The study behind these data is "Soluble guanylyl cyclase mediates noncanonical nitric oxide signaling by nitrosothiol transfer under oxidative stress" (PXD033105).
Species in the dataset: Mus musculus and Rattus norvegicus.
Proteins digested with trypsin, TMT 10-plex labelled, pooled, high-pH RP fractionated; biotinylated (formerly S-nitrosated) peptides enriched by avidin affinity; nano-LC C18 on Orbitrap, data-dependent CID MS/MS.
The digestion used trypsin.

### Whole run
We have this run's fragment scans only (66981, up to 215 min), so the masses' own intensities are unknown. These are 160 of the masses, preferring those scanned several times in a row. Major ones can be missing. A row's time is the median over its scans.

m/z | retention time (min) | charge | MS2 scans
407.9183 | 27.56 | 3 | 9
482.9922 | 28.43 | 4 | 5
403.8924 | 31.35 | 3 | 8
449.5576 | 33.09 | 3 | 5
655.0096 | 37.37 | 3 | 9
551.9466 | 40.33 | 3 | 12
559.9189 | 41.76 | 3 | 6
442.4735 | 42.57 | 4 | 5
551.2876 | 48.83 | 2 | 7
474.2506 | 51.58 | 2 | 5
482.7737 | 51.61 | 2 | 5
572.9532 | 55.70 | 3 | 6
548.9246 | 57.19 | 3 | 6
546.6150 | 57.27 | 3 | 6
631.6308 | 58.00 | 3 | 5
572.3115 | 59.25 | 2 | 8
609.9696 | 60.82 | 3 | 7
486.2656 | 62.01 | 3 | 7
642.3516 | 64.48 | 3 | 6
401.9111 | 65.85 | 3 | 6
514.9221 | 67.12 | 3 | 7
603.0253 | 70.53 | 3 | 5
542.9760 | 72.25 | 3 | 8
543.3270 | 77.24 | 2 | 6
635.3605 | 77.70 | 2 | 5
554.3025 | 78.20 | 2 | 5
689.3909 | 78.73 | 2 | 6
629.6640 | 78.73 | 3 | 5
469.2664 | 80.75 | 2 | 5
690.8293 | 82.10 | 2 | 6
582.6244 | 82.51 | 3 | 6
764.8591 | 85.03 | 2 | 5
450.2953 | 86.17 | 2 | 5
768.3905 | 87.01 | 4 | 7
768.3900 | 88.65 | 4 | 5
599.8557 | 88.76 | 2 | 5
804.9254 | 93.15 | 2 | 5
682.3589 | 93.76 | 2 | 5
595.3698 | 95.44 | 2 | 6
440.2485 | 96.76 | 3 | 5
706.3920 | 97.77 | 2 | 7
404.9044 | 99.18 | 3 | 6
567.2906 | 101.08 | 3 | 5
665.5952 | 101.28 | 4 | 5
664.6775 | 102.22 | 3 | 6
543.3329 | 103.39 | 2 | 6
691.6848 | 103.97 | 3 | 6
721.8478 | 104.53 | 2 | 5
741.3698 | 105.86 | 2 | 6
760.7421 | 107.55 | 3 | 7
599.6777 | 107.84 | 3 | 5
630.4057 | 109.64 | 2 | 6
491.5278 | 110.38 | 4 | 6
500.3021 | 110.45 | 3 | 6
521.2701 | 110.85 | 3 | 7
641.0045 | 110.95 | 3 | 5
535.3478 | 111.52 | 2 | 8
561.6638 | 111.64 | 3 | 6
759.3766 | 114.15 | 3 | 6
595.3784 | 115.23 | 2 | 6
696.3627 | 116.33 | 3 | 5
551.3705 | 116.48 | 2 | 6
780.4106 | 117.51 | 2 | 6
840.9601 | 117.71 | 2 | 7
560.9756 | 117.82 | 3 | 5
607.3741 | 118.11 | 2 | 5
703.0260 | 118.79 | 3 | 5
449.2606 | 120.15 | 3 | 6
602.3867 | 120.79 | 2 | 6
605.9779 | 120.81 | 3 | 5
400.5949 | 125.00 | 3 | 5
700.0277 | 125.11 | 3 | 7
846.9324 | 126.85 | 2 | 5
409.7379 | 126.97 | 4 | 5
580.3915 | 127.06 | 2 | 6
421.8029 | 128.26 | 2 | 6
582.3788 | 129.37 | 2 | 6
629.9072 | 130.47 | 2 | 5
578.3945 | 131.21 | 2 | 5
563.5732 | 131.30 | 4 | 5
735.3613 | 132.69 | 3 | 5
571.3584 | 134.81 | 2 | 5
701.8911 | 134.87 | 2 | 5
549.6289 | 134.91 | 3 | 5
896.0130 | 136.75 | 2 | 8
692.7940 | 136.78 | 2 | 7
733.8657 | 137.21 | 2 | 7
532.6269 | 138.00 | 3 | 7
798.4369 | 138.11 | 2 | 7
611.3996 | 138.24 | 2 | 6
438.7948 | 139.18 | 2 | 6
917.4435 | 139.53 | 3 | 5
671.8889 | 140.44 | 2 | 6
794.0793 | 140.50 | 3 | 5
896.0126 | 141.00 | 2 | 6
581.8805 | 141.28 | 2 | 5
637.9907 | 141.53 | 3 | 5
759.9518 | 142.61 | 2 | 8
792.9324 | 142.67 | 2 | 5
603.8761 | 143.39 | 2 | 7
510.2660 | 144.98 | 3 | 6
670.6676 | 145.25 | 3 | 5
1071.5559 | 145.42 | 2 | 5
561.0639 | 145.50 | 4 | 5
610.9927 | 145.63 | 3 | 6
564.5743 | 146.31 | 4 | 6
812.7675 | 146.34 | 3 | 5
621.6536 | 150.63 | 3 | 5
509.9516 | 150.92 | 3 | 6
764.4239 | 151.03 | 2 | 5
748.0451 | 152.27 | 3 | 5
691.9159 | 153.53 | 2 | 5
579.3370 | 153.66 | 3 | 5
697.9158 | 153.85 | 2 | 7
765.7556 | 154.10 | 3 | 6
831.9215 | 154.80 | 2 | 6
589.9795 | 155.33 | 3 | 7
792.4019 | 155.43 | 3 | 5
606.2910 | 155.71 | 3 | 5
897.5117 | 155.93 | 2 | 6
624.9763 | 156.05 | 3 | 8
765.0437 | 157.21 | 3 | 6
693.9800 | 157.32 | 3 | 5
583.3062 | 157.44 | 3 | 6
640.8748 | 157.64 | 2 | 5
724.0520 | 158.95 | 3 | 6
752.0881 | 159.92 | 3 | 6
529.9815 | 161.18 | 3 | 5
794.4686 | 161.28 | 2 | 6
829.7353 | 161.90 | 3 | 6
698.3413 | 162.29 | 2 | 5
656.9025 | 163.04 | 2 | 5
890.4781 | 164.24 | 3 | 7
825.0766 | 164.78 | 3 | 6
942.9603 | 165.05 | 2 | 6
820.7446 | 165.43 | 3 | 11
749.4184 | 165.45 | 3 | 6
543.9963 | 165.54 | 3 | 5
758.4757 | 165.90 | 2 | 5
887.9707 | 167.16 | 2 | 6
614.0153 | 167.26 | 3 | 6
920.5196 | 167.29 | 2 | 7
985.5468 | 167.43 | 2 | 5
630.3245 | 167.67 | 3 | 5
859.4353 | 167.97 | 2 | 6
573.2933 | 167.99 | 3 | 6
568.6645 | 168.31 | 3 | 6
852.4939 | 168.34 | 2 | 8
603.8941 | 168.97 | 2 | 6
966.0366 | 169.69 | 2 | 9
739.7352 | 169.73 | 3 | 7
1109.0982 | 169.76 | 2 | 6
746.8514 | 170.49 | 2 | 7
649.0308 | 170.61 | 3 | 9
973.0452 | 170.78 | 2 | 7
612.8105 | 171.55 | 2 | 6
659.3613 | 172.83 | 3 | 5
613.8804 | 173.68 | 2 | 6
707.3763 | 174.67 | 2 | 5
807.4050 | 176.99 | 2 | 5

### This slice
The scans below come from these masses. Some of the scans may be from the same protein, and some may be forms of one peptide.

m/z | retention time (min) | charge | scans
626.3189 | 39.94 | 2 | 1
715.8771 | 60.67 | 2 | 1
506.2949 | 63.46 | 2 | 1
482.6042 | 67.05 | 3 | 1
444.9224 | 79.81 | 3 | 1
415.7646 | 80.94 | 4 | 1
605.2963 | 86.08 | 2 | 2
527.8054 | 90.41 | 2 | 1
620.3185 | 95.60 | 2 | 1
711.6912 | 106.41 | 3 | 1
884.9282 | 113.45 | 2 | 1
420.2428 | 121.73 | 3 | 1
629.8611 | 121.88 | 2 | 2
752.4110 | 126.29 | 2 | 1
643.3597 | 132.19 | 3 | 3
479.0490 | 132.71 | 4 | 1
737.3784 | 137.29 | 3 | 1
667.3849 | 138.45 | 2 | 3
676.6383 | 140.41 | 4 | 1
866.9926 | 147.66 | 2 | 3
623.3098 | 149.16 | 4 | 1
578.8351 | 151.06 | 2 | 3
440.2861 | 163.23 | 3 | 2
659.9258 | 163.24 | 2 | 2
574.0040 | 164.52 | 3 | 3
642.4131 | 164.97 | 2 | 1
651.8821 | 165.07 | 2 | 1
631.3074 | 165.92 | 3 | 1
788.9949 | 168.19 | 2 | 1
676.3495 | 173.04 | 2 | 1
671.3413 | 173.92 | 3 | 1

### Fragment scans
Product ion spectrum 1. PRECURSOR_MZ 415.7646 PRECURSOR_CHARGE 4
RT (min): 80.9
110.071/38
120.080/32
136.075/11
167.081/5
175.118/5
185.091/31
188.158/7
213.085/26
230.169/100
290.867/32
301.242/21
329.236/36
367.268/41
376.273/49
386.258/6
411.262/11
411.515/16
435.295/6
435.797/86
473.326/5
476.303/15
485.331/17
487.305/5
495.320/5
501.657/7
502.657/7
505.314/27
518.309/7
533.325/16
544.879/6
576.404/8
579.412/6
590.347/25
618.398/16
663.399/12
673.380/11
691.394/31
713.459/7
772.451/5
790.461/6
Hits:
  [TMT6plex]-VFGGTVHK[TMT6plex]K[TMT6plex]	almost certain, 99%
Source protein: GMP synthase [glutamine-hydrolyzing] (Gmps, Q4V7C6, Rattus norvegicus)
Labelled peaks: 110.071 -> immonium H | 120.080 -> immonium F | 230.169 -> tag ion | 290.867 -> y(3)^3 | 301.242 -> a(1) | 329.236 -> b(1) | 367.268 -> y(2)^2 | 376.273 -> y(1) | 411.262 -> prec-18^4 | 411.515 -> prec-18^4 13C | 435.797 -> y(3)^2 | 476.303 -> b(2) | 485.331 -> y(4)^2 | 495.320 -> internal HK[TMT6plex] | 533.325 -> b(3) | 590.347 -> b(4) | 663.399 -> a(5) | 673.380 -> b(5)-18 | 691.394 -> b(5) | 772.451 -> b(6)-18 | 790.461 -> b(6)

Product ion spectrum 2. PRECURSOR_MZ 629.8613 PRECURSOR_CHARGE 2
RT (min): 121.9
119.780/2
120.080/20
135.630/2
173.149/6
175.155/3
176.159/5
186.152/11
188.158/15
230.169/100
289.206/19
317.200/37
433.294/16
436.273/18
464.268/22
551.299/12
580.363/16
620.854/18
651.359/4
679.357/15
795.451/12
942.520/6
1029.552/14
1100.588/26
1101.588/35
Hits:
  [TMT6plex]-SFSQFGK[TMT6plex]	almost certain, 99%
Source protein: Heterogeneous nuclear ribonucleoprotein Q (Syncrip, Q7TP47, Rattus norvegicus)
Labelled peaks: 120.080 -> immonium F | 230.169 -> tag ion | 289.206 -> a(1) | 317.200 -> b(1) | 433.294 -> y(2) | 436.273 -> a(2) | 464.268 -> b(2) | 551.299 -> b(3) | 580.363 -> y(3) | 620.854 -> prec-18^2 | 651.359 -> a(4) | 679.357 -> b(4) | 795.451 -> y(5) | 942.520 -> y(6)

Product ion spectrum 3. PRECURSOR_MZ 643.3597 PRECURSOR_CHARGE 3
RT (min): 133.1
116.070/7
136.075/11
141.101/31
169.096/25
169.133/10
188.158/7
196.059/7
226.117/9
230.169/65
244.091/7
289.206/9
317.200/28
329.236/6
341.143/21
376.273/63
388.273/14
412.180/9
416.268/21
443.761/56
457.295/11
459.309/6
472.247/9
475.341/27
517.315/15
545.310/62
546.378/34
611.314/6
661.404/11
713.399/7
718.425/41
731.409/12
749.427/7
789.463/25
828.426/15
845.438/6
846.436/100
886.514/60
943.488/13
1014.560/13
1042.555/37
Hits:
  [TMT6plex]-SVEVSDPVPAGDAVK[TMT6plex]	almost certain, 99%
Source protein: Protein-glutamine gamma-glutamyltransferase 2 (Tgm2, Q9WVJ6, Rattus norvegicus)
Labelled peaks: 141.101 -> internal PA-28 | 169.096 -> internal PA | 226.117 -> internal PAG | 230.169 -> tag ion | 244.091 -> internal AGD | 289.206 -> a(1) | 317.200 -> b(1) | 341.143 -> internal PAGD | 376.273 -> y(1) | 388.273 -> a(2) | 412.180 -> internal PAGDA | 416.268 -> b(2) | 443.761 -> y(7)^2 | 475.341 -> y(2) | 517.315 -> a(3) | 545.310 -> b(3) | 546.378 -> y(3) | 661.404 -> y(4) | 713.399 -> b(5)-18 | 718.425 -> y(5) | 731.409 -> b(5) | 789.463 -> y(6) | 828.426 -> b(6)-18 | 846.436 -> b(6) | 886.514 -> y(7) | 943.488 -> b(7) | 1014.560 -> a(8) | 1042.555 -> b(8)

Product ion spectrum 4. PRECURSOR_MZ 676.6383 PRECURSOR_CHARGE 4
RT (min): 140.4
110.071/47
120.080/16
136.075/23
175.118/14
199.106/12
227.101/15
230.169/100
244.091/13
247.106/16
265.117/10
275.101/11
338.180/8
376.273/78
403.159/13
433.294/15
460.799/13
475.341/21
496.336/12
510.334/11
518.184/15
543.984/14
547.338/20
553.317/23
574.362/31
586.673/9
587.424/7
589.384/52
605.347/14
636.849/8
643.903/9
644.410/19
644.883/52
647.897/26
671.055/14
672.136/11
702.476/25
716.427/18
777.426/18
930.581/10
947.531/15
Hits:
  [TMT6plex]-K[TMT6plex]LYGVQFHPEVGLTENGK[TMT6plex]	almost certain, 99%
Source protein: GMP synthase [glutamine-hydrolyzing] (Gmps, Q4V7C6, Rattus norvegicus)
Labelled peaks: 110.071 -> immonium H | 120.080 -> immonium F | 136.075 -> immonium Y | 199.106 -> internal PE-28 | 227.101 -> internal PE | 230.169 -> tag ion | 244.091 -> internal EN | 376.273 -> y(1) | 433.294 -> y(2) | 460.799 -> b(4)^2 | 510.334 -> b(5)^2 | 547.338 -> y(3) | 553.317 -> b(10)^3 | 574.362 -> b(6)^2 | 587.424 -> b(1) | 605.347 -> b(12)^3 | 636.849 -> y(10)^2 | 647.897 -> b(7)^2 | 672.136 -> prec-18^4 | 716.427 -> b(8)^2 | 777.426 -> y(5) | 947.531 -> y(7)

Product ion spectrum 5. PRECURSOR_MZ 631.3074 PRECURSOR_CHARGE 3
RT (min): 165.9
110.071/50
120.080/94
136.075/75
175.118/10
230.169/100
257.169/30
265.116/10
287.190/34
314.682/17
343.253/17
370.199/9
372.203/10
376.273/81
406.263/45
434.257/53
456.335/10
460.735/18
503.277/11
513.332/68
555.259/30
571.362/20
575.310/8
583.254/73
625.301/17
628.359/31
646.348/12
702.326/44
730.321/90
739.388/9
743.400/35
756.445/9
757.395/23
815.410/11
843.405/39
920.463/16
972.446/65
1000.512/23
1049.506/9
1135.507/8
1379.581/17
Hits:
  [TMT6plex]-GFC[Methylthio]FLEYEDHK[TMT6plex]	almost certain, 99%
Source protein: Heterogeneous nuclear ribonucleoprotein Q (Syncrip, Q7TP47, Rattus norvegicus)
Labelled peaks: 110.071 -> immonium H | 120.080 -> immonium F | 136.075 -> immonium Y | 230.169 -> tag ion | 257.169 -> y(2)^2 | 287.190 -> b(1) | 314.682 -> y(3)^2 | 370.199 -> y(4)-18^2 | 376.273 -> y(1) | 406.263 -> a(2) | 434.257 -> b(2) | 460.735 -> y(5)^2 | 513.332 -> y(2) | 555.259 -> a(3) | 583.254 -> b(3) | 625.301 -> prec-18^3 | 628.359 -> y(3) | 702.326 -> a(4) | 730.321 -> b(4) | 739.388 -> y(4)-18 | 757.395 -> y(4) | 815.410 -> a(5) | 843.405 -> b(5) | 920.463 -> y(5) | 972.446 -> b(6) | 1049.506 -> y(6) | 1135.507 -> b(7) | 1379.581 -> b(9)
Probably mixed in: [TMT6plex]-ILDQGEDFPASELAR, 3+, precursor 630.66. Ions: 175.118 -> y(1) | 456.335 -> b(2) | 571.362 -> b(3) | 575.310 -> y(5) | 646.348 -> y(6) | 743.400 -> y(7) | 756.445 -> b(5) | 1000.512 -> b(7)

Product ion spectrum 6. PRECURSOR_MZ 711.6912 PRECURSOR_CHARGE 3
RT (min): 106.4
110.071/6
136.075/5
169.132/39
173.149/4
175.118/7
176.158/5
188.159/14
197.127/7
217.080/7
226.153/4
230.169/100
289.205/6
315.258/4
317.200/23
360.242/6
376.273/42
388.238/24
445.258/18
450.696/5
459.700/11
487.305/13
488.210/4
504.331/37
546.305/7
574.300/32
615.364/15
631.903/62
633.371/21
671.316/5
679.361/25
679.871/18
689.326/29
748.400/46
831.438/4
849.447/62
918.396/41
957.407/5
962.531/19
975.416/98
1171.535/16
Hits:
  [TMT6plex]-SAGEDNDGPVLTDEQK[TMT6plex]	almost certain, 99%
Source protein: ADP-ribosylation factor-like protein 6-interacting protein 4 (Arl6ip4, Q4V8I5, Rattus norvegicus)
Labelled peaks: 169.132 -> internal PV-28 | 197.127 -> internal PV | 217.080 -> internal TD | 230.169 -> tag ion | 289.205 -> a(1) | 317.200 -> b(1) | 360.242 -> a(2) | 376.273 -> y(1) | 388.238 -> b(2) | 445.258 -> b(3) | 487.305 -> y(2)-17 | 504.331 -> y(2) | 546.305 -> a(4) | 574.300 -> b(4) | 615.364 -> y(3)-18 | 633.371 -> y(3) | 671.316 -> b(5)-18 | 689.326 -> b(5) | 748.400 -> y(4) | 831.438 -> y(5)-18 | 849.447 -> y(5) | 918.396 -> b(7) | 957.407 -> b(8)-18 | 962.531 -> y(6) | 975.416 -> b(8) | 1171.535 -> b(10)

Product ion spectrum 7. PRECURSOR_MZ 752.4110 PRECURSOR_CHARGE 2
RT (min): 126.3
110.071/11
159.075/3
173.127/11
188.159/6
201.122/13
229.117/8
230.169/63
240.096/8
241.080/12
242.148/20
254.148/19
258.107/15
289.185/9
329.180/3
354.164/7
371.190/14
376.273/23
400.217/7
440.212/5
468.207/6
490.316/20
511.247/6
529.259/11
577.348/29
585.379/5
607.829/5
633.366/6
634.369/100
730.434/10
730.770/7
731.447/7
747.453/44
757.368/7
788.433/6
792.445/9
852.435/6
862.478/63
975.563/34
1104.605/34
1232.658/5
Hits:
  ASLQELDLGSNK[TMT6plex]	almost certain, 99%
Source protein: Ribonuclease inhibitor (Rnh1, P29315, Rattus norvegicus)
Labelled peaks: 159.075 -> b(2) | 173.127 -> internal SL-28 | 201.122 -> internal SL | 229.117 -> internal LD | 230.169 -> tag ion | 240.096 -> internal QE-18 | 242.148 -> internal LQ | 254.148 -> b(3)-18 | 258.107 -> internal QE | 329.180 -> internal SLQ | 371.190 -> internal LQE | 376.273 -> y(1) | 400.217 -> b(4) | 490.316 -> y(2) | 511.247 -> b(5)-18 | 529.259 -> b(5) | 577.348 -> y(3) | 607.829 -> y(9)-18^2 | 634.369 -> y(4) | 747.453 -> y(5) | 757.368 -> b(7) | 852.435 -> b(8)-18 | 862.478 -> y(6) | 975.563 -> y(7) | 1104.605 -> y(8) | 1232.658 -> y(9)

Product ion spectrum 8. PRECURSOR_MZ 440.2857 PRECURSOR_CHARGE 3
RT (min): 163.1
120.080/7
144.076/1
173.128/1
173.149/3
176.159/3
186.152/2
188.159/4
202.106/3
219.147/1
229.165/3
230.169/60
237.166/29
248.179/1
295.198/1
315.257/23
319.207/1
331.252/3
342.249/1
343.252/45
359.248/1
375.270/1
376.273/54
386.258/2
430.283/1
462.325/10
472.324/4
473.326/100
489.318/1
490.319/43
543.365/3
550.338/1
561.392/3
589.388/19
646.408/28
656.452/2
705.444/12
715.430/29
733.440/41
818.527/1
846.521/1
Hits:
  [TMT6plex]-LFVGSIPK[TMT6plex]	almost certain, 99%
Source protein: Heterogeneous nuclear ribonucleoprotein Q (Syncrip, Q7TP47, Rattus norvegicus)
Labelled peaks: 120.080 -> immonium F | 230.169 -> tag ion | 237.166 -> y(2)^2 | 315.257 -> a(1) | 343.252 -> b(1) | 359.248 -> y(1)-17 | 376.273 -> y(1) | 462.325 -> a(2) | 473.326 -> y(2) | 490.319 -> b(2) | 561.392 -> a(3) | 589.388 -> b(3) | 646.408 -> b(4) | 705.444 -> a(5) | 715.430 -> b(5)-18 | 733.440 -> b(5) | 818.527 -> a(6) | 846.521 -> b(6)

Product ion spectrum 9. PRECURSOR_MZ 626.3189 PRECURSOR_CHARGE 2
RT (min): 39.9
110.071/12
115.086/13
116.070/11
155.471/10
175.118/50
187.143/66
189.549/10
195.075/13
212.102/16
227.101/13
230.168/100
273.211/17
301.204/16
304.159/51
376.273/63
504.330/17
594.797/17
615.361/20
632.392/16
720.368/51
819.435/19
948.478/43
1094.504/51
Hits:
  [TMT6plex]-ASSTSGVEER	almost certain, 99%
Source protein: ADP-ribosylation factor-like protein 6-interacting protein 4 (Arl6ip4, Q4V8I5, Rattus norvegicus)
Labelled peaks: 175.118 -> y(1) | 230.168 -> tag ion | 273.211 -> a(1) | 301.204 -> b(1) | 304.159 -> y(2) | 720.368 -> b(6) | 819.435 -> b(7) | 948.478 -> b(8)

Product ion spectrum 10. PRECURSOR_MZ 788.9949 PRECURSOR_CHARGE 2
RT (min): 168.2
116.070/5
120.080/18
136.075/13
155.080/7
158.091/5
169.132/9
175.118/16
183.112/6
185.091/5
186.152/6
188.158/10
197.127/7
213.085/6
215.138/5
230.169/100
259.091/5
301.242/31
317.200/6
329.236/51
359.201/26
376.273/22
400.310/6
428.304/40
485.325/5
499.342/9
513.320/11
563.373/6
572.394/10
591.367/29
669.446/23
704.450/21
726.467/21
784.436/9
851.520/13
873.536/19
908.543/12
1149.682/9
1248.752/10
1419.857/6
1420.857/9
Hits:
  [TMT6plex]-VVYIFGPPVK[TMT6plex]	almost certain, 99%
Source protein: GMP synthase [glutamine-hydrolyzing] (Gmps, Q4V7C6, Rattus norvegicus)
Labelled peaks: 120.080 -> immonium F | 136.075 -> immonium Y | 155.080 -> internal GP | 169.132 -> internal PV-28 | 197.127 -> internal PV | 230.169 -> tag ion | 301.242 -> a(1) | 329.236 -> b(1) | 376.273 -> y(1) | 400.310 -> a(2) | 428.304 -> b(2) | 563.373 -> a(3) | 572.394 -> y(3) | 591.367 -> b(3) | 669.446 -> y(4) | 704.450 -> b(4) | 726.467 -> y(5) | 851.520 -> b(5) | 873.536 -> y(6) | 908.543 -> b(6) | 1149.682 -> y(8) | 1248.752 -> y(9)

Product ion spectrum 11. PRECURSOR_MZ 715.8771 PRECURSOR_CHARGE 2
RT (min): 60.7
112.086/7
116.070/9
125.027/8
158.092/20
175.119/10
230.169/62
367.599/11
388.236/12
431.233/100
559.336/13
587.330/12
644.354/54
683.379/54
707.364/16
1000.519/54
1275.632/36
Hits:
  [TMT6plex]-GTAQGLQDAQGR	highly likely, 90%
Source protein: tRNA endonuclease ANKZF1 (Ankzf1, Q66H85, Rattus norvegicus)
Labelled peaks: 112.086 -> immonium R-17 | 158.092 -> y(1)-17 | 175.119 -> y(1) | 230.169 -> tag ion | 388.236 -> b(2) | 431.233 -> y(4) | 559.336 -> a(4) | 587.330 -> b(4) | 644.354 -> b(5) | 707.364 -> prec-17^2 | 1000.519 -> b(8)

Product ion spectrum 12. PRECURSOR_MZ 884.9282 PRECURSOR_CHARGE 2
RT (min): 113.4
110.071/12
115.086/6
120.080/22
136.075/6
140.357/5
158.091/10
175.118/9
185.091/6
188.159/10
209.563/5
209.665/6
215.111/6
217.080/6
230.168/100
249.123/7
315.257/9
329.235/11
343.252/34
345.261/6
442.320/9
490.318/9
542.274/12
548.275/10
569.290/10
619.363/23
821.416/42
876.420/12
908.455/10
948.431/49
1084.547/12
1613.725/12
Hits:
  [TMT6plex]-LFESDSPSEGSTAGR	almost certain, 99%
Source protein: Retinoblastoma-like protein 2 (Rbl2, O55081, Rattus norvegicus)
Labelled peaks: 120.080 -> immonium F | 158.091 -> y(1)-17 | 175.118 -> y(1) | 185.091 -> internal SP | 215.111 -> y(2)-17 | 217.080 -> internal ES | 230.168 -> tag ion | 315.257 -> a(1) | 343.252 -> b(1) | 490.318 -> b(2) | 548.275 -> y(6) | 619.363 -> b(3) | 821.416 -> b(5) | 876.420 -> prec-17^2 | 908.455 -> b(6) | 948.431 -> y(10)

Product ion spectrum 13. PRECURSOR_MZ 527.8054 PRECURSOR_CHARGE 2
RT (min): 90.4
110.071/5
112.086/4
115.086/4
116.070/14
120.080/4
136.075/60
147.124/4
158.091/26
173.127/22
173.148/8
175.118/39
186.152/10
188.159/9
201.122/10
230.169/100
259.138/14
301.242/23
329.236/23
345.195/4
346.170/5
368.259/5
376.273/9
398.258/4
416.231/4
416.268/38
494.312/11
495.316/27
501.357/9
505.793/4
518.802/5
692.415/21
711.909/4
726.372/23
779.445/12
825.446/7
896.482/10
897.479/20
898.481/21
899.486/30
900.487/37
Hits:
  [TMT6plex]-VSIYSTR	almost certain, 98%
Source protein: Potassium voltage-gated channel subfamily KQT member 1 (Kcnq1, Q9Z0N7, Rattus norvegicus)
Labelled peaks: 112.086 -> immonium R-17 | 136.075 -> immonium Y | 158.091 -> y(1)-17 | 173.127 -> internal SI-28 | 175.118 -> y(1) | 201.122 -> internal SI | 230.169 -> tag ion | 259.138 -> y(2)-17 | 301.242 -> a(1) | 329.236 -> b(1) | 346.170 -> y(3)-17 | 398.258 -> b(2)-18 | 416.268 -> b(2) | 501.357 -> a(3) | 518.802 -> prec-18^2 | 692.415 -> b(4) | 726.372 -> y(6) | 779.445 -> b(5)

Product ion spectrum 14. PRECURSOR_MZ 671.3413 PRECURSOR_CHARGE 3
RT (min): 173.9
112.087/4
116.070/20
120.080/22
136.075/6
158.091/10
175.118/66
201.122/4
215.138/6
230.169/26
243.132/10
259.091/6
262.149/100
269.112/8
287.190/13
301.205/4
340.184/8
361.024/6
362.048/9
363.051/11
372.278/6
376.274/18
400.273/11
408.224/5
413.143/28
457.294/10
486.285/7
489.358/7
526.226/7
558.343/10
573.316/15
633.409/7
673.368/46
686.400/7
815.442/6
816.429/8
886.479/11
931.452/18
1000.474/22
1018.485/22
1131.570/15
Hits: unidentified

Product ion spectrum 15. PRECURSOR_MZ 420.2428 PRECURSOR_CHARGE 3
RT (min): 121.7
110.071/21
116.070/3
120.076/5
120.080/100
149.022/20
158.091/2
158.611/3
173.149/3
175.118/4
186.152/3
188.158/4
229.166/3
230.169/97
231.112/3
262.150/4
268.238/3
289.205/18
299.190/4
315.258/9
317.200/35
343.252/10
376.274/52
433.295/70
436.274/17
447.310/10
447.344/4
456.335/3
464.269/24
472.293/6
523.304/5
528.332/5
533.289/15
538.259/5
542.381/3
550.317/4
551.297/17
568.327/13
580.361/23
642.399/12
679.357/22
Same neutral mass as scan 2, at another charge and at about the same time. Recurring here: that scan's b(1), b(2), b(3), b(4), y(2) and y(3).
Hits:
  [TMT6plex]-SFSQFGK[TMT6plex]	almost certain, 99%
Source protein: Heterogeneous nuclear ribonucleoprotein Q (Syncrip, Q7TP47, Rattus norvegicus)
Labelled peaks: 120.080 -> immonium F | 230.169 -> tag ion | 289.205 -> a(1) | 317.200 -> b(1) | 376.274 -> y(1) | 433.295 -> y(2) | 436.274 -> a(2) | 464.269 -> b(2) | 523.304 -> a(3) | 533.289 -> b(3)-18 | 551.297 -> b(3) | 580.361 -> y(3) | 679.357 -> b(4)

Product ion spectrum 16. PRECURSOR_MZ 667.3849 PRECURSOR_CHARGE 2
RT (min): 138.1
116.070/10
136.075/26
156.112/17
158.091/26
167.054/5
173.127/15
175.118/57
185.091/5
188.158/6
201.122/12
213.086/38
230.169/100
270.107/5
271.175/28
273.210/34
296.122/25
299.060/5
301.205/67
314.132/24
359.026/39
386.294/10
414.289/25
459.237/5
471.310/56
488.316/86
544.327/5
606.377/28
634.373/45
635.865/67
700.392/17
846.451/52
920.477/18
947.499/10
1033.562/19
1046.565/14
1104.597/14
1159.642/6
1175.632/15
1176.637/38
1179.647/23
Hits:
  [TMT6plex]-ALGYPDTVLR	almost certain, 99%
Source protein: Ribonuclease inhibitor (Rnh1, P29315, Rattus norvegicus)
Labelled peaks: 136.075 -> immonium Y | 158.091 -> y(1)-17 | 173.127 -> internal TV-28 | 175.118 -> y(1) | 185.091 -> internal PD-28 | 201.122 -> internal TV | 213.086 -> internal PD | 230.169 -> tag ion | 271.175 -> y(2)-17 | 273.210 -> a(1) | 296.122 -> internal PDT-18 | 301.205 -> b(1) | 314.132 -> internal PDT | 386.294 -> a(2) | 414.289 -> b(2) | 471.310 -> b(3) | 488.316 -> y(4) | 606.377 -> a(4) | 634.373 -> b(4) | 700.392 -> y(6) | 846.451 -> b(6) | 920.477 -> y(8) | 947.499 -> b(7) | 1033.562 -> y(9) | 1046.565 -> b(8) | 1159.642 -> b(9)

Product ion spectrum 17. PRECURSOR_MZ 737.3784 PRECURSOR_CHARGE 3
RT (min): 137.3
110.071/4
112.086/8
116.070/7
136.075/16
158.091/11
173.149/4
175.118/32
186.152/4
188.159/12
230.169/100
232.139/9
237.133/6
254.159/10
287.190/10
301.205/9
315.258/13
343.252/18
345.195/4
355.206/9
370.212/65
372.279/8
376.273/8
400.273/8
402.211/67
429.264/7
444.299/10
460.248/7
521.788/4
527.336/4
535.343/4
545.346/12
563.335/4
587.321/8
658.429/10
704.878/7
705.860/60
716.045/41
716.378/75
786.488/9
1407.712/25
Hits:
  [TMT6plex]-LTTLQVYDEDPREM[Oxidation]VR	highly likely, 90%
Source protein: tRNA endonuclease ANKZF1 (Ankzf1, Q66H85, Rattus norvegicus)
Labelled peaks: 112.086 -> immonium R-17 | 136.075 -> immonium Y | 158.091 -> y(1)-17 | 175.118 -> y(1) | 230.169 -> tag ion | 315.258 -> a(1) | 343.252 -> b(1) | 370.212 -> y(6)-64^2 | 402.211 -> y(6)^2 | 444.299 -> b(2) | 527.336 -> b(3)-18 | 545.346 -> b(3) | 658.429 -> b(4) | 716.045 -> prec-64^3 | 716.378 -> prec-64^3 13C | 786.488 -> b(5) | 1407.712 -> b(10)

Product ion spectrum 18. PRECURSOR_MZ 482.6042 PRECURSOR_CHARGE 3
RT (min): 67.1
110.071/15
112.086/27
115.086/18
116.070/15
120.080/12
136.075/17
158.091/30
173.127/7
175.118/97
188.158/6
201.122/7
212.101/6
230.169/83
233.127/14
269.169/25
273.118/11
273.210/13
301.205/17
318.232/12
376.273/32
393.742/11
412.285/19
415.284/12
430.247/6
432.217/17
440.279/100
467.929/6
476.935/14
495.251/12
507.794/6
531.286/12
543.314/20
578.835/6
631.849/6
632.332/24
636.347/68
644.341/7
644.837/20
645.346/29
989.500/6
Hits:
  [TMT6plex]-ARPPYTVAADR	almost certain, 99%
Source protein: tRNA endonuclease ANKZF1 (Ankzf1, Q66H85, Rattus norvegicus)
Labelled peaks: 112.086 -> immonium R-17 | 136.075 -> immonium Y | 158.091 -> y(1)-17 | 173.127 -> internal TV-28 | 175.118 -> y(1) | 201.122 -> internal TV | 230.169 -> tag ion | 269.169 -> b(3)-17^2 | 273.118 -> y(2)-17 | 273.210 -> a(1) | 301.205 -> b(1) | 432.217 -> y(4) | 440.279 -> b(2)-17 | 495.251 -> y(9)^2 | 507.794 -> b(7)^2 | 531.286 -> y(5) | 543.314 -> b(8)^2 | 578.835 -> b(9)^2 | 632.332 -> y(6) | 636.347 -> b(10)^2 | 989.500 -> y(9)

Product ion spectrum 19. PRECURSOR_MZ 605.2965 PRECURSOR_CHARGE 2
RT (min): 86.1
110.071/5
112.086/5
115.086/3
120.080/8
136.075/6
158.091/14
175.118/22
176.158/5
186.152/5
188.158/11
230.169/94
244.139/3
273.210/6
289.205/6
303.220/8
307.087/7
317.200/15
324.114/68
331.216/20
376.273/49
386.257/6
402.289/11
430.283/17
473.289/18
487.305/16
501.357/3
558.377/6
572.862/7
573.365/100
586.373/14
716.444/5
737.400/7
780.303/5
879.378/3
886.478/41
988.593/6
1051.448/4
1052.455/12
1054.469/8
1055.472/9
Hits:
  [TMT6plex]-TVGVQGDC[Methylthio]R	almost certain, 99%
Source protein: GMP synthase [glutamine-hydrolyzing] (Gmps, Q4V7C6, Rattus norvegicus)
Labelled peaks: 112.086 -> immonium R-17 | 158.091 -> y(1)-17 | 175.118 -> y(1) | 230.169 -> tag ion | 303.220 -> a(1) | 307.087 -> y(2)-17 | 324.114 -> y(2) | 331.216 -> b(1) | 402.289 -> a(2) | 430.283 -> b(2) | 487.305 -> b(3) | 558.377 -> a(4) | 586.373 -> b(4) | 780.303 -> y(7) | 879.378 -> y(8) | 886.478 -> b(7)

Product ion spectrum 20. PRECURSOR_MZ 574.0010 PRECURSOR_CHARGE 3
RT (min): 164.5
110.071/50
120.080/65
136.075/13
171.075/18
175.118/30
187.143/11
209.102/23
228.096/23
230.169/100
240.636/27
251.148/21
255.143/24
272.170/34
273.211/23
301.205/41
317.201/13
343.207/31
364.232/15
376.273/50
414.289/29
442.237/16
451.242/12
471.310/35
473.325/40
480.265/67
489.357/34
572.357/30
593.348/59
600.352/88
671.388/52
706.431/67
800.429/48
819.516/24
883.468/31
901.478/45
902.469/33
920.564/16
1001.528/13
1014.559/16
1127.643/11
Hits:
  [TMT6plex]-ALGEAETILLHAPR	almost certain, 99%
Source protein: tRNA endonuclease ANKZF1 (Ankzf1, Q66H85, Rattus norvegicus)
Labelled peaks: 110.071 -> immonium H | 175.118 -> y(1) | 209.102 -> internal HA | 230.169 -> tag ion | 240.636 -> y(4)^2 | 251.148 -> internal LH | 255.143 -> y(2)-17 | 272.170 -> y(2) | 273.211 -> a(1) | 301.205 -> b(1) | 343.207 -> y(3) | 364.232 -> internal LLH | 414.289 -> b(2) | 471.310 -> b(3) | 480.265 -> y(4) | 572.357 -> a(4) | 593.348 -> y(5) | 600.352 -> b(4) | 671.388 -> b(5) | 706.431 -> y(6) | 800.429 -> b(6) | 819.516 -> y(7) | 883.468 -> b(7)-18 | 901.478 -> b(7) | 920.564 -> y(8) | 1014.559 -> b(8) | 1127.643 -> b(9)

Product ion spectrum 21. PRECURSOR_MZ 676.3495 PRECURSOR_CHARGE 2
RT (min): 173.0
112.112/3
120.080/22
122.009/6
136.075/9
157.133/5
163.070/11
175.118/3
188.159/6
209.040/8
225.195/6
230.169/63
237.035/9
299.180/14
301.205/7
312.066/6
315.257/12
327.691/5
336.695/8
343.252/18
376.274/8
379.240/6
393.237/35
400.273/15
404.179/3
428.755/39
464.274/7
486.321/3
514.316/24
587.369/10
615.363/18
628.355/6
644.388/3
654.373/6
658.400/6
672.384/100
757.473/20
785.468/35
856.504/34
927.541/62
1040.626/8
Hits:
  [TMT6plex]-LGNTGIAALC[Methylthio]SG	almost certain, 99%
Source protein: Ribonuclease inhibitor (Rnh1, P29315, Rattus norvegicus)
Labelled peaks: 163.070 -> y(2) | 209.040 -> internal C[Methylthio]S-28 | 230.169 -> tag ion | 237.035 -> internal C[Methylthio]S | 312.066 -> y(3) | 315.257 -> a(1) | 343.252 -> b(1) | 400.273 -> b(2) | 486.321 -> a(3) | 514.316 -> b(3) | 587.369 -> a(4) | 615.363 -> b(4) | 644.388 -> a(5) | 654.373 -> b(5)-18 | 672.384 -> b(5) | 757.473 -> a(6) | 785.468 -> b(6) | 856.504 -> b(7) | 927.541 -> b(8) | 1040.626 -> b(9)

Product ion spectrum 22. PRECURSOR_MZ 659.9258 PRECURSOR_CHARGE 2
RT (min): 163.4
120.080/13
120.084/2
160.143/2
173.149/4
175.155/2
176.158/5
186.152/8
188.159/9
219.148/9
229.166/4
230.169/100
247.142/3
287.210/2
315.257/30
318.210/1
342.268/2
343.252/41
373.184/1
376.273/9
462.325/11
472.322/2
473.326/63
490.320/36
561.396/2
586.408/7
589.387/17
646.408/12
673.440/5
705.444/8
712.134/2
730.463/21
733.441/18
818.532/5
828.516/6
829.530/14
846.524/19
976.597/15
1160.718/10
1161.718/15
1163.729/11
The same neutral mass as scan 8, in a different charge state and at about the same time. The peaks in common include scan 8's b(1), b(2), b(3), b(4), b(5), b(6), y(1) and y(2).
Hits:
  [TMT6plex]-LFVGSIPK[TMT6plex]	almost certain, 99%
Source protein: Heterogeneous nuclear ribonucleoprotein Q (Syncrip, Q7TP47, Rattus norvegicus)
Labelled peaks: 120.080 -> immonium F | 219.148 -> internal FV-28 | 230.169 -> tag ion | 247.142 -> internal FV | 315.257 -> a(1) | 343.252 -> b(1) | 376.273 -> y(1) | 462.325 -> a(2) | 473.326 -> y(2) | 490.320 -> b(2) | 561.396 -> a(3) | 586.408 -> y(3) | 589.387 -> b(3) | 646.408 -> b(4) | 673.440 -> y(4) | 705.444 -> a(5) | 730.463 -> y(5) | 733.441 -> b(5) | 818.532 -> a(6) | 828.516 -> b(6)-18 | 829.530 -> y(6) | 846.524 -> b(6) | 976.597 -> y(7)

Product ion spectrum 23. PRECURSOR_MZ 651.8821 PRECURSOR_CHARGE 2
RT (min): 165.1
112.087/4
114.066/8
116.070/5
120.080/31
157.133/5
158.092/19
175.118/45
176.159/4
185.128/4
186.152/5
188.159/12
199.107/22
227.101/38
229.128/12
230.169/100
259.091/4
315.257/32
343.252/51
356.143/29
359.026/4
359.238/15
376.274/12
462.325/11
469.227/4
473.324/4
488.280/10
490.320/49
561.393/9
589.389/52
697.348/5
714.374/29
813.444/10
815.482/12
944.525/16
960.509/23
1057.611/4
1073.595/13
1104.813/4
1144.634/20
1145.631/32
Hits:
  [TMT6plex]-LFVPEELAR	almost certain, 99%
Source protein: Neuferricin (Cyb5d2, Q6AY62, Rattus norvegicus)
Labelled peaks: 112.087 -> immonium R-17 | 120.080 -> immonium F | 157.133 -> internal LA-28 | 158.092 -> y(1)-17 | 175.118 -> y(1) | 185.128 -> internal LA | 199.107 -> internal PE-28 | 227.101 -> internal PE | 229.128 -> y(2)-17 | 230.169 -> tag ion | 259.091 -> internal EE | 315.257 -> a(1) | 343.252 -> b(1) | 356.143 -> internal PEE | 359.238 -> y(3) | 462.325 -> a(2) | 469.227 -> internal PEEL | 488.280 -> y(4) | 490.320 -> b(2) | 561.393 -> a(3) | 589.389 -> b(3) | 697.348 -> y(6)-17 | 714.374 -> y(6) | 813.444 -> y(7) | 815.482 -> b(5) | 944.525 -> b(6) | 960.509 -> y(8) | 1057.611 -> b(7)

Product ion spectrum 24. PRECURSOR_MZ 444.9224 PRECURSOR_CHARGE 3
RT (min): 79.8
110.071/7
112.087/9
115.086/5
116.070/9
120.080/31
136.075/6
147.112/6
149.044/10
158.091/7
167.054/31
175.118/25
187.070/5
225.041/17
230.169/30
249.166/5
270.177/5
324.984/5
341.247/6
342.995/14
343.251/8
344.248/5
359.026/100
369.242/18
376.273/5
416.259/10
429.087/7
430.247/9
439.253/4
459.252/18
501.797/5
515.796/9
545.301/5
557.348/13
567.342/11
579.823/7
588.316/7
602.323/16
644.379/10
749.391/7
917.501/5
Hits:
  [TMT6plex]-RPTFGELQR	almost certain, 99%
Source protein: tRNA endonuclease ANKZF1 (Ankzf1, Q66H85, Rattus norvegicus)
Labelled peaks: 112.087 -> immonium R-17 | 120.080 -> immonium F | 158.091 -> y(1)-17 | 175.118 -> y(1) | 230.169 -> tag ion | 416.259 -> y(3) | 459.252 -> b(6)^2 | 515.796 -> b(7)^2 | 545.301 -> y(4) | 567.342 -> b(3)-17 | 579.823 -> b(8)^2 | 602.323 -> y(5) | 749.391 -> y(6) | 917.501 -> b(6)

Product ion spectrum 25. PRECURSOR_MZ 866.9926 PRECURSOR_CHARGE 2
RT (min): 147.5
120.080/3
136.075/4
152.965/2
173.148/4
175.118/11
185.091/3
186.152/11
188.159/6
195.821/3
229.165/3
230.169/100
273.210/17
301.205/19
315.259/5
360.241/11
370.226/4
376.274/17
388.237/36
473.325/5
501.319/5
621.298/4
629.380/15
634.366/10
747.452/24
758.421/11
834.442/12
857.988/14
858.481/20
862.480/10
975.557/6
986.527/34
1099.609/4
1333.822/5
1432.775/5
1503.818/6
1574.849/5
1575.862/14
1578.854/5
Relative to scan 7, this peptide measures about 229.16 Da heavier. Shared peaks include scan 7's y(1), y(4), y(5), y(6) and y(7). Shifted by that mass: that scan's b(2) to 388.237, b(4) to 629.380, b(5) to 758.421, b(7) to 986.527.
Hits:
  [TMT6plex]-ASLQELDLGSNK[TMT6plex]	almost certain, 99%
Source protein: Ribonuclease inhibitor (Rnh1, P29315, Rattus norvegicus)
Labelled peaks: 230.169 -> tag ion | 273.210 -> a(1) | 301.205 -> b(1) | 360.241 -> a(2) | 370.226 -> b(2)-18 | 376.274 -> y(1) | 388.237 -> b(2) | 473.325 -> a(3) | 501.319 -> b(3) | 629.380 -> b(4) | 634.366 -> y(4) | 747.452 -> y(5) | 758.421 -> b(5) | 857.988 -> prec-18^2 | 858.481 -> prec-17^2 | 862.480 -> y(6) | 975.557 -> y(7) | 986.527 -> b(7) | 1099.609 -> b(8) | 1432.775 -> y(11)

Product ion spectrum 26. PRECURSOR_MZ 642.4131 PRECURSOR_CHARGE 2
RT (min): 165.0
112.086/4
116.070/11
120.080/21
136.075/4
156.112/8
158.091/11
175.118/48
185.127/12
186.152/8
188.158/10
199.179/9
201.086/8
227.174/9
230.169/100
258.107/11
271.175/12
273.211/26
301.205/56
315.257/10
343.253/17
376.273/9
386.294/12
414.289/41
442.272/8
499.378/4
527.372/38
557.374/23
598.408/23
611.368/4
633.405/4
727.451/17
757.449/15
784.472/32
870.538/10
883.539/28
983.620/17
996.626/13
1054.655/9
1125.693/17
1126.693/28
Hits:
  [TMT6plex]-ALLAEGVILR	almost certain, 99%
Source protein: Small ribosomal subunit protein mS23 (Mrps23, D3ZIN7, Rattus norvegicus)
Labelled peaks: 112.086 -> immonium R-17 | 158.091 -> y(1)-17 | 175.118 -> y(1) | 185.127 -> internal LA | 199.179 -> internal LL-28 | 201.086 -> internal AE | 227.174 -> internal LL | 230.169 -> tag ion | 258.107 -> internal AEG | 271.175 -> y(2)-17 | 273.211 -> a(1) | 301.205 -> b(1) | 386.294 -> a(2) | 414.289 -> b(2) | 499.378 -> a(3) | 527.372 -> b(3) | 557.374 -> y(5) | 598.408 -> b(4) | 633.405 -> prec-18^2 | 727.451 -> b(5) | 757.449 -> y(7) | 784.472 -> b(6) | 870.538 -> y(8) | 883.539 -> b(7) | 983.620 -> y(9) | 996.626 -> b(8)

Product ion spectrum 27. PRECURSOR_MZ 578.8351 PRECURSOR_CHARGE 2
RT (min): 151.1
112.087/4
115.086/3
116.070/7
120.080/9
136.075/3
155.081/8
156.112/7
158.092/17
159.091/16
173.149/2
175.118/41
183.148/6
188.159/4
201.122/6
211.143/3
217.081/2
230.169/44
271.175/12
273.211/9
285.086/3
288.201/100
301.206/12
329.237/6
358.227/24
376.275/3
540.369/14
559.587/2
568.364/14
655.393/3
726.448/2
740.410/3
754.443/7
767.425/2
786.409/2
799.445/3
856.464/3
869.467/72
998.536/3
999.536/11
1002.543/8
Hits:
  [TMT6plex]-AGPIWDLR	almost certain, 99%
Source protein: Heterogeneous nuclear ribonucleoprotein Q (Syncrip, Q7TP47, Rattus norvegicus)
Labelled peaks: 112.087 -> immonium R-17 | 155.081 -> internal GP | 158.092 -> y(1)-17 | 159.091 -> immonium W | 175.118 -> y(1) | 183.148 -> internal PI-28 | 211.143 -> internal PI | 230.169 -> tag ion | 271.175 -> y(2)-17 | 273.211 -> a(1) | 288.201 -> y(2) | 301.206 -> b(1) | 358.227 -> b(2) | 540.369 -> a(4) | 568.364 -> b(4) | 726.448 -> a(5) | 754.443 -> b(5) | 799.445 -> y(6) | 856.464 -> y(7) | 869.467 -> b(6)

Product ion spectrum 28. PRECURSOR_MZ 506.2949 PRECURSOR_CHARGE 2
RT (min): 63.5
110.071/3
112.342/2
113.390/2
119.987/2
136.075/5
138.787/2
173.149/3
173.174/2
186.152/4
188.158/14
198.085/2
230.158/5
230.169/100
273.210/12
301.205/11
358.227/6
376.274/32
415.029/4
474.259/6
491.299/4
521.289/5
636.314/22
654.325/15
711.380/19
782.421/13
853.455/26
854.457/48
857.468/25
Hits: no peptide assigned

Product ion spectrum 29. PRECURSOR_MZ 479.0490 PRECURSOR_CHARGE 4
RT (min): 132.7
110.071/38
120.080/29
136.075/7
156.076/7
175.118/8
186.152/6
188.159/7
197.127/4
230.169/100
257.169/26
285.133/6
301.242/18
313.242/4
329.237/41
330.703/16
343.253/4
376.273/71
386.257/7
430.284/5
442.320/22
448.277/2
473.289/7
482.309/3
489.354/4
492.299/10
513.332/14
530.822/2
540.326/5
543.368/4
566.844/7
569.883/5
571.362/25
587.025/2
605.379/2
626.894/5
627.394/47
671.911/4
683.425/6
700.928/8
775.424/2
Hits:
  [TMT6plex]-VIEPLK[TMT6plex]DFHK[TMT6plex]	almost certain, 99%
Source protein: GMP synthase [glutamine-hydrolyzing] (Gmps, Q4V7C6, Rattus norvegicus)
Labelled peaks: 110.071 -> immonium H | 120.080 -> immonium F | 230.169 -> tag ion | 257.169 -> y(2)^2 | 285.133 -> internal FH | 301.242 -> a(1) | 329.237 -> b(1) | 330.703 -> y(3)^2 | 376.273 -> y(1) | 442.320 -> b(2) | 448.277 -> y(7)^3 | 473.289 -> internal K[TMT6plex]D | 513.332 -> y(2) | 543.368 -> a(3) | 566.844 -> y(5)^2 | 569.883 -> b(6)^2 | 571.362 -> b(3) | 627.394 -> b(7)^2 | 671.911 -> y(7)^2 | 683.425 -> internal PLK[TMT6plex]D | 700.928 -> b(8)^2 | 775.424 -> y(4)

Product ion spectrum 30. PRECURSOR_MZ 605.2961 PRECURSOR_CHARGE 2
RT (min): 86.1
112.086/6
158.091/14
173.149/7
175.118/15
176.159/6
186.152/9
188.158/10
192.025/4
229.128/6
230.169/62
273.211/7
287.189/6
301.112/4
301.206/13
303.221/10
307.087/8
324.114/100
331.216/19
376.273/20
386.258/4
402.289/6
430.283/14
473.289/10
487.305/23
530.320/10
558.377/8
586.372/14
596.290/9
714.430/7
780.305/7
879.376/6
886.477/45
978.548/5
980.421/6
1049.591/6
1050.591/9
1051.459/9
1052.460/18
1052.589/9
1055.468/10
The same precursor as scan 19 and at about the same time. The peaks in common include scan 19's b(2), b(3), b(4), b(7), y(1), y(2), y(7) and y(8).
Hits:
  [TMT6plex]-TVGVQGDC[Methylthio]R	almost certain, 99%
Source protein: GMP synthase [glutamine-hydrolyzing] (Gmps, Q4V7C6, Rattus norvegicus)
Labelled peaks: 112.086 -> immonium R-17 | 158.091 -> y(1)-17 | 175.118 -> y(1) | 230.169 -> tag ion | 301.112 -> internal QGD | 303.221 -> a(1) | 307.087 -> y(2)-17 | 324.114 -> y(2) | 331.216 -> b(1) | 402.289 -> a(2) | 430.283 -> b(2) | 487.305 -> b(3) | 558.377 -> a(4) | 586.372 -> b(4) | 596.290 -> prec-18^2 | 714.430 -> b(5) | 780.305 -> y(7) | 879.376 -> y(8) | 886.477 -> b(7)

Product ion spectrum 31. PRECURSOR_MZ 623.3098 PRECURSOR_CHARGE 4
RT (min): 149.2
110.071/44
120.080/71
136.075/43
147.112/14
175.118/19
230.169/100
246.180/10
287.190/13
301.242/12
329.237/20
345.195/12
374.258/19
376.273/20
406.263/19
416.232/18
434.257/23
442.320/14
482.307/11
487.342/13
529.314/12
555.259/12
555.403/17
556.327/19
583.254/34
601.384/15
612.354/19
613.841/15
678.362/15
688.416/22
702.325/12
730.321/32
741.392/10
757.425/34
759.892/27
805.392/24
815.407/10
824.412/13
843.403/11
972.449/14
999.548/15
Relative to scan 5, the neutral mass is about 598.31 Da heavier. Shared peaks include that scan's b(1), b(2), b(3), b(4), b(5) and b(6). Shifted by that mass, divided by the ion's charge: scan 5's y(2)^2 to 556.327 (y(8)^2 here), y(3)^2 to 613.841 (y(9)^2 here), y(5)^2 to 759.892 (y(11)^2 here).
Hits:
  [TMT6plex]-GFC[Methylthio]FLEYEDHK[TMT6plex]TAAQAR	almost certain, 99%
Source protein: Heterogeneous nuclear ribonucleoprotein Q (Syncrip, Q7TP47, Rattus norvegicus)
Labelled peaks: 110.071 -> immonium H | 120.080 -> immonium F | 136.075 -> immonium Y | 175.118 -> y(1) | 230.169 -> tag ion | 287.190 -> b(1) | 406.263 -> a(2) | 434.257 -> b(2) | 555.259 -> a(3) | 556.327 -> y(8)^2 | 583.254 -> b(3) | 601.384 -> internal K[TMT6plex]TAA | 613.841 -> y(9)^2 | 678.362 -> y(10)^2 | 702.325 -> a(4) | 730.321 -> b(4) | 759.892 -> y(11)^2 | 815.407 -> y(12)-18^2 | 824.412 -> y(12)^2 | 843.403 -> b(5) | 972.449 -> b(6)

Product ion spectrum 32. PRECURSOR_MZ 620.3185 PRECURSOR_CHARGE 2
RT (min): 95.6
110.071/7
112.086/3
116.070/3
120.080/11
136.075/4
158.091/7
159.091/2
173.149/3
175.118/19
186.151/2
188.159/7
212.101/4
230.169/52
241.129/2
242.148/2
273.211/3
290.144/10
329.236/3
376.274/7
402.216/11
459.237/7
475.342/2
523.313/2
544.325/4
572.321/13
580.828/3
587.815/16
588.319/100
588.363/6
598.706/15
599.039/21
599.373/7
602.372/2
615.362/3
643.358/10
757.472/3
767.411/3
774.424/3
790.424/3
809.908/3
Hits:
  [TMT6plex]-GDGLAFQM[Oxidation]R	almost certain, 99%
Source protein: ADP-ribosylation factor-like protein 6-interacting protein 4 (Arl6ip4, Q4V8I5, Rattus norvegicus)
Labelled peaks: 112.086 -> immonium R-17 | 120.080 -> immonium F | 158.091 -> y(1)-17 | 175.118 -> y(1) | 230.169 -> tag ion | 242.148 -> internal GLA | 402.216 -> b(2) | 459.237 -> b(3) | 544.325 -> a(4) | 572.321 -> b(4) | 588.319 -> prec-64^2 | 615.362 -> a(5) | 643.358 -> b(5) | 774.424 -> y(7)-64 | 790.424 -> b(6)

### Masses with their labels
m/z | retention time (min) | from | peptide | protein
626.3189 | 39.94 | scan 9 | [TMT6plex]-ASSTSGVEER | Arl6ip4
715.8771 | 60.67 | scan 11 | [TMT6plex]-GTAQGLQDAQGR | Ankzf1
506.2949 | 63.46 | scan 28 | no label | -
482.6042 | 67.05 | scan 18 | [TMT6plex]-ARPPYTVAADR | Ankzf1
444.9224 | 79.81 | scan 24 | [TMT6plex]-RPTFGELQR | Ankzf1
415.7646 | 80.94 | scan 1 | [TMT6plex]-VFGGTVHK[TMT6plex]K[TMT6plex] | Gmps
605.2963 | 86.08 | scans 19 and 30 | [TMT6plex]-TVGVQGDC[Methylthio]R | Gmps
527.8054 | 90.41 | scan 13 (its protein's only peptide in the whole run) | [TMT6plex]-VSIYSTR | Kcnq1 (rests on one peptide)
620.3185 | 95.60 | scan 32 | [TMT6plex]-GDGLAFQM[Oxidation]R | Arl6ip4
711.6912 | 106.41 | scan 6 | [TMT6plex]-SAGEDNDGPVLTDEQK[TMT6plex] | Arl6ip4
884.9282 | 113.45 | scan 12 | [TMT6plex]-LFESDSPSEGSTAGR | Rbl2
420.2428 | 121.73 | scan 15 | [TMT6plex]-SFSQFGK[TMT6plex] | Syncrip
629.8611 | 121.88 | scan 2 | [TMT6plex]-SFSQFGK[TMT6plex] | Syncrip
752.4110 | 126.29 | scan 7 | ASLQELDLGSNK[TMT6plex] | Rnh1
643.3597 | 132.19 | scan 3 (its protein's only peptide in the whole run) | [TMT6plex]-SVEVSDPVPAGDAVK[TMT6plex] | Tgm2 (rests on one peptide)
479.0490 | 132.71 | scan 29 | [TMT6plex]-VIEPLK[TMT6plex]DFHK[TMT6plex] | Gmps
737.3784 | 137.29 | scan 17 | [TMT6plex]-LTTLQVYDEDPREM[Oxidation]VR | Ankzf1
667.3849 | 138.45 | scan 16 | [TMT6plex]-ALGYPDTVLR | Rnh1
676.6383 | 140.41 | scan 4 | [TMT6plex]-K[TMT6plex]LYGVQFHPEVGLTENGK[TMT6plex] | Gmps
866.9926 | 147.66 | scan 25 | [TMT6plex]-ASLQELDLGSNK[TMT6plex] | Rnh1
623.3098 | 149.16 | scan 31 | [TMT6plex]-GFC[Methylthio]FLEYEDHK[TMT6plex]TAAQAR | Syncrip
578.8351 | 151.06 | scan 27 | [TMT6plex]-AGPIWDLR | Syncrip
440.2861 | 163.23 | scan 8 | [TMT6plex]-LFVGSIPK[TMT6plex] | Syncrip
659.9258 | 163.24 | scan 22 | [TMT6plex]-LFVGSIPK[TMT6plex] | Syncrip
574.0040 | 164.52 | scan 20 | [TMT6plex]-ALGEAETILLHAPR | Ankzf1
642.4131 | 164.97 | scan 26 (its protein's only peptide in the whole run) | [TMT6plex]-ALLAEGVILR | Mrps23 (rests on one peptide)
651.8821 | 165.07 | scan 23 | [TMT6plex]-LFVPEELAR | Cyb5d2
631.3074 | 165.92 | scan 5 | [TMT6plex]-GFC[Methylthio]FLEYEDHK[TMT6plex] | Syncrip
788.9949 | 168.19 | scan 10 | [TMT6plex]-VVYIFGPPVK[TMT6plex] | Gmps
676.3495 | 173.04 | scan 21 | [TMT6plex]-LGNTGIAALC[Methylthio]SG | Rnh1
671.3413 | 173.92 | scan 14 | no label | -

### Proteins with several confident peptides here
- Scans 1, 4, 10, 19, 29 and 30: 5 peptides of GMP synthase [glutamine-hydrolyzing] (Gmps, Q4V7C6, Rattus norvegicus). These scans cover residues 113-121, 183-200, 407-416, 516-524 and 560-569 of its 693 residues.
- Scans 2, 5, 8, 15, 22, 27 and 31: 5 peptides of Heterogeneous nuclear ribonucleoprotein Q (Syncrip, Q7TP47, Rattus norvegicus). These scans cover residues 95-102, 155-162, 197-213 and 267-273 of its 533 residues.
- Scans 6, 9 and 32: 3 peptides of ADP-ribosylation factor-like protein 6-interacting protein 4 (Arl6ip4, Q4V8I5, Rattus norvegicus). These scans cover residues 47-56, 142-157 and 218-226 of its 231 residues.
- Scans 7, 16, 21 and 25: 3 peptides of Ribonuclease inhibitor (Rnh1, P29315, Rattus norvegicus). These scans cover residues 222-245 and 359-368 of its 456 residues.
- Scans 11, 17, 18, 20 and 24: 5 peptides of tRNA endonuclease ANKZF1 (Ankzf1, Q66H85, Rattus norvegicus). These scans cover residues 241-252, 285-298, 328-336, 341-356 and 564-574 of its 722 residues.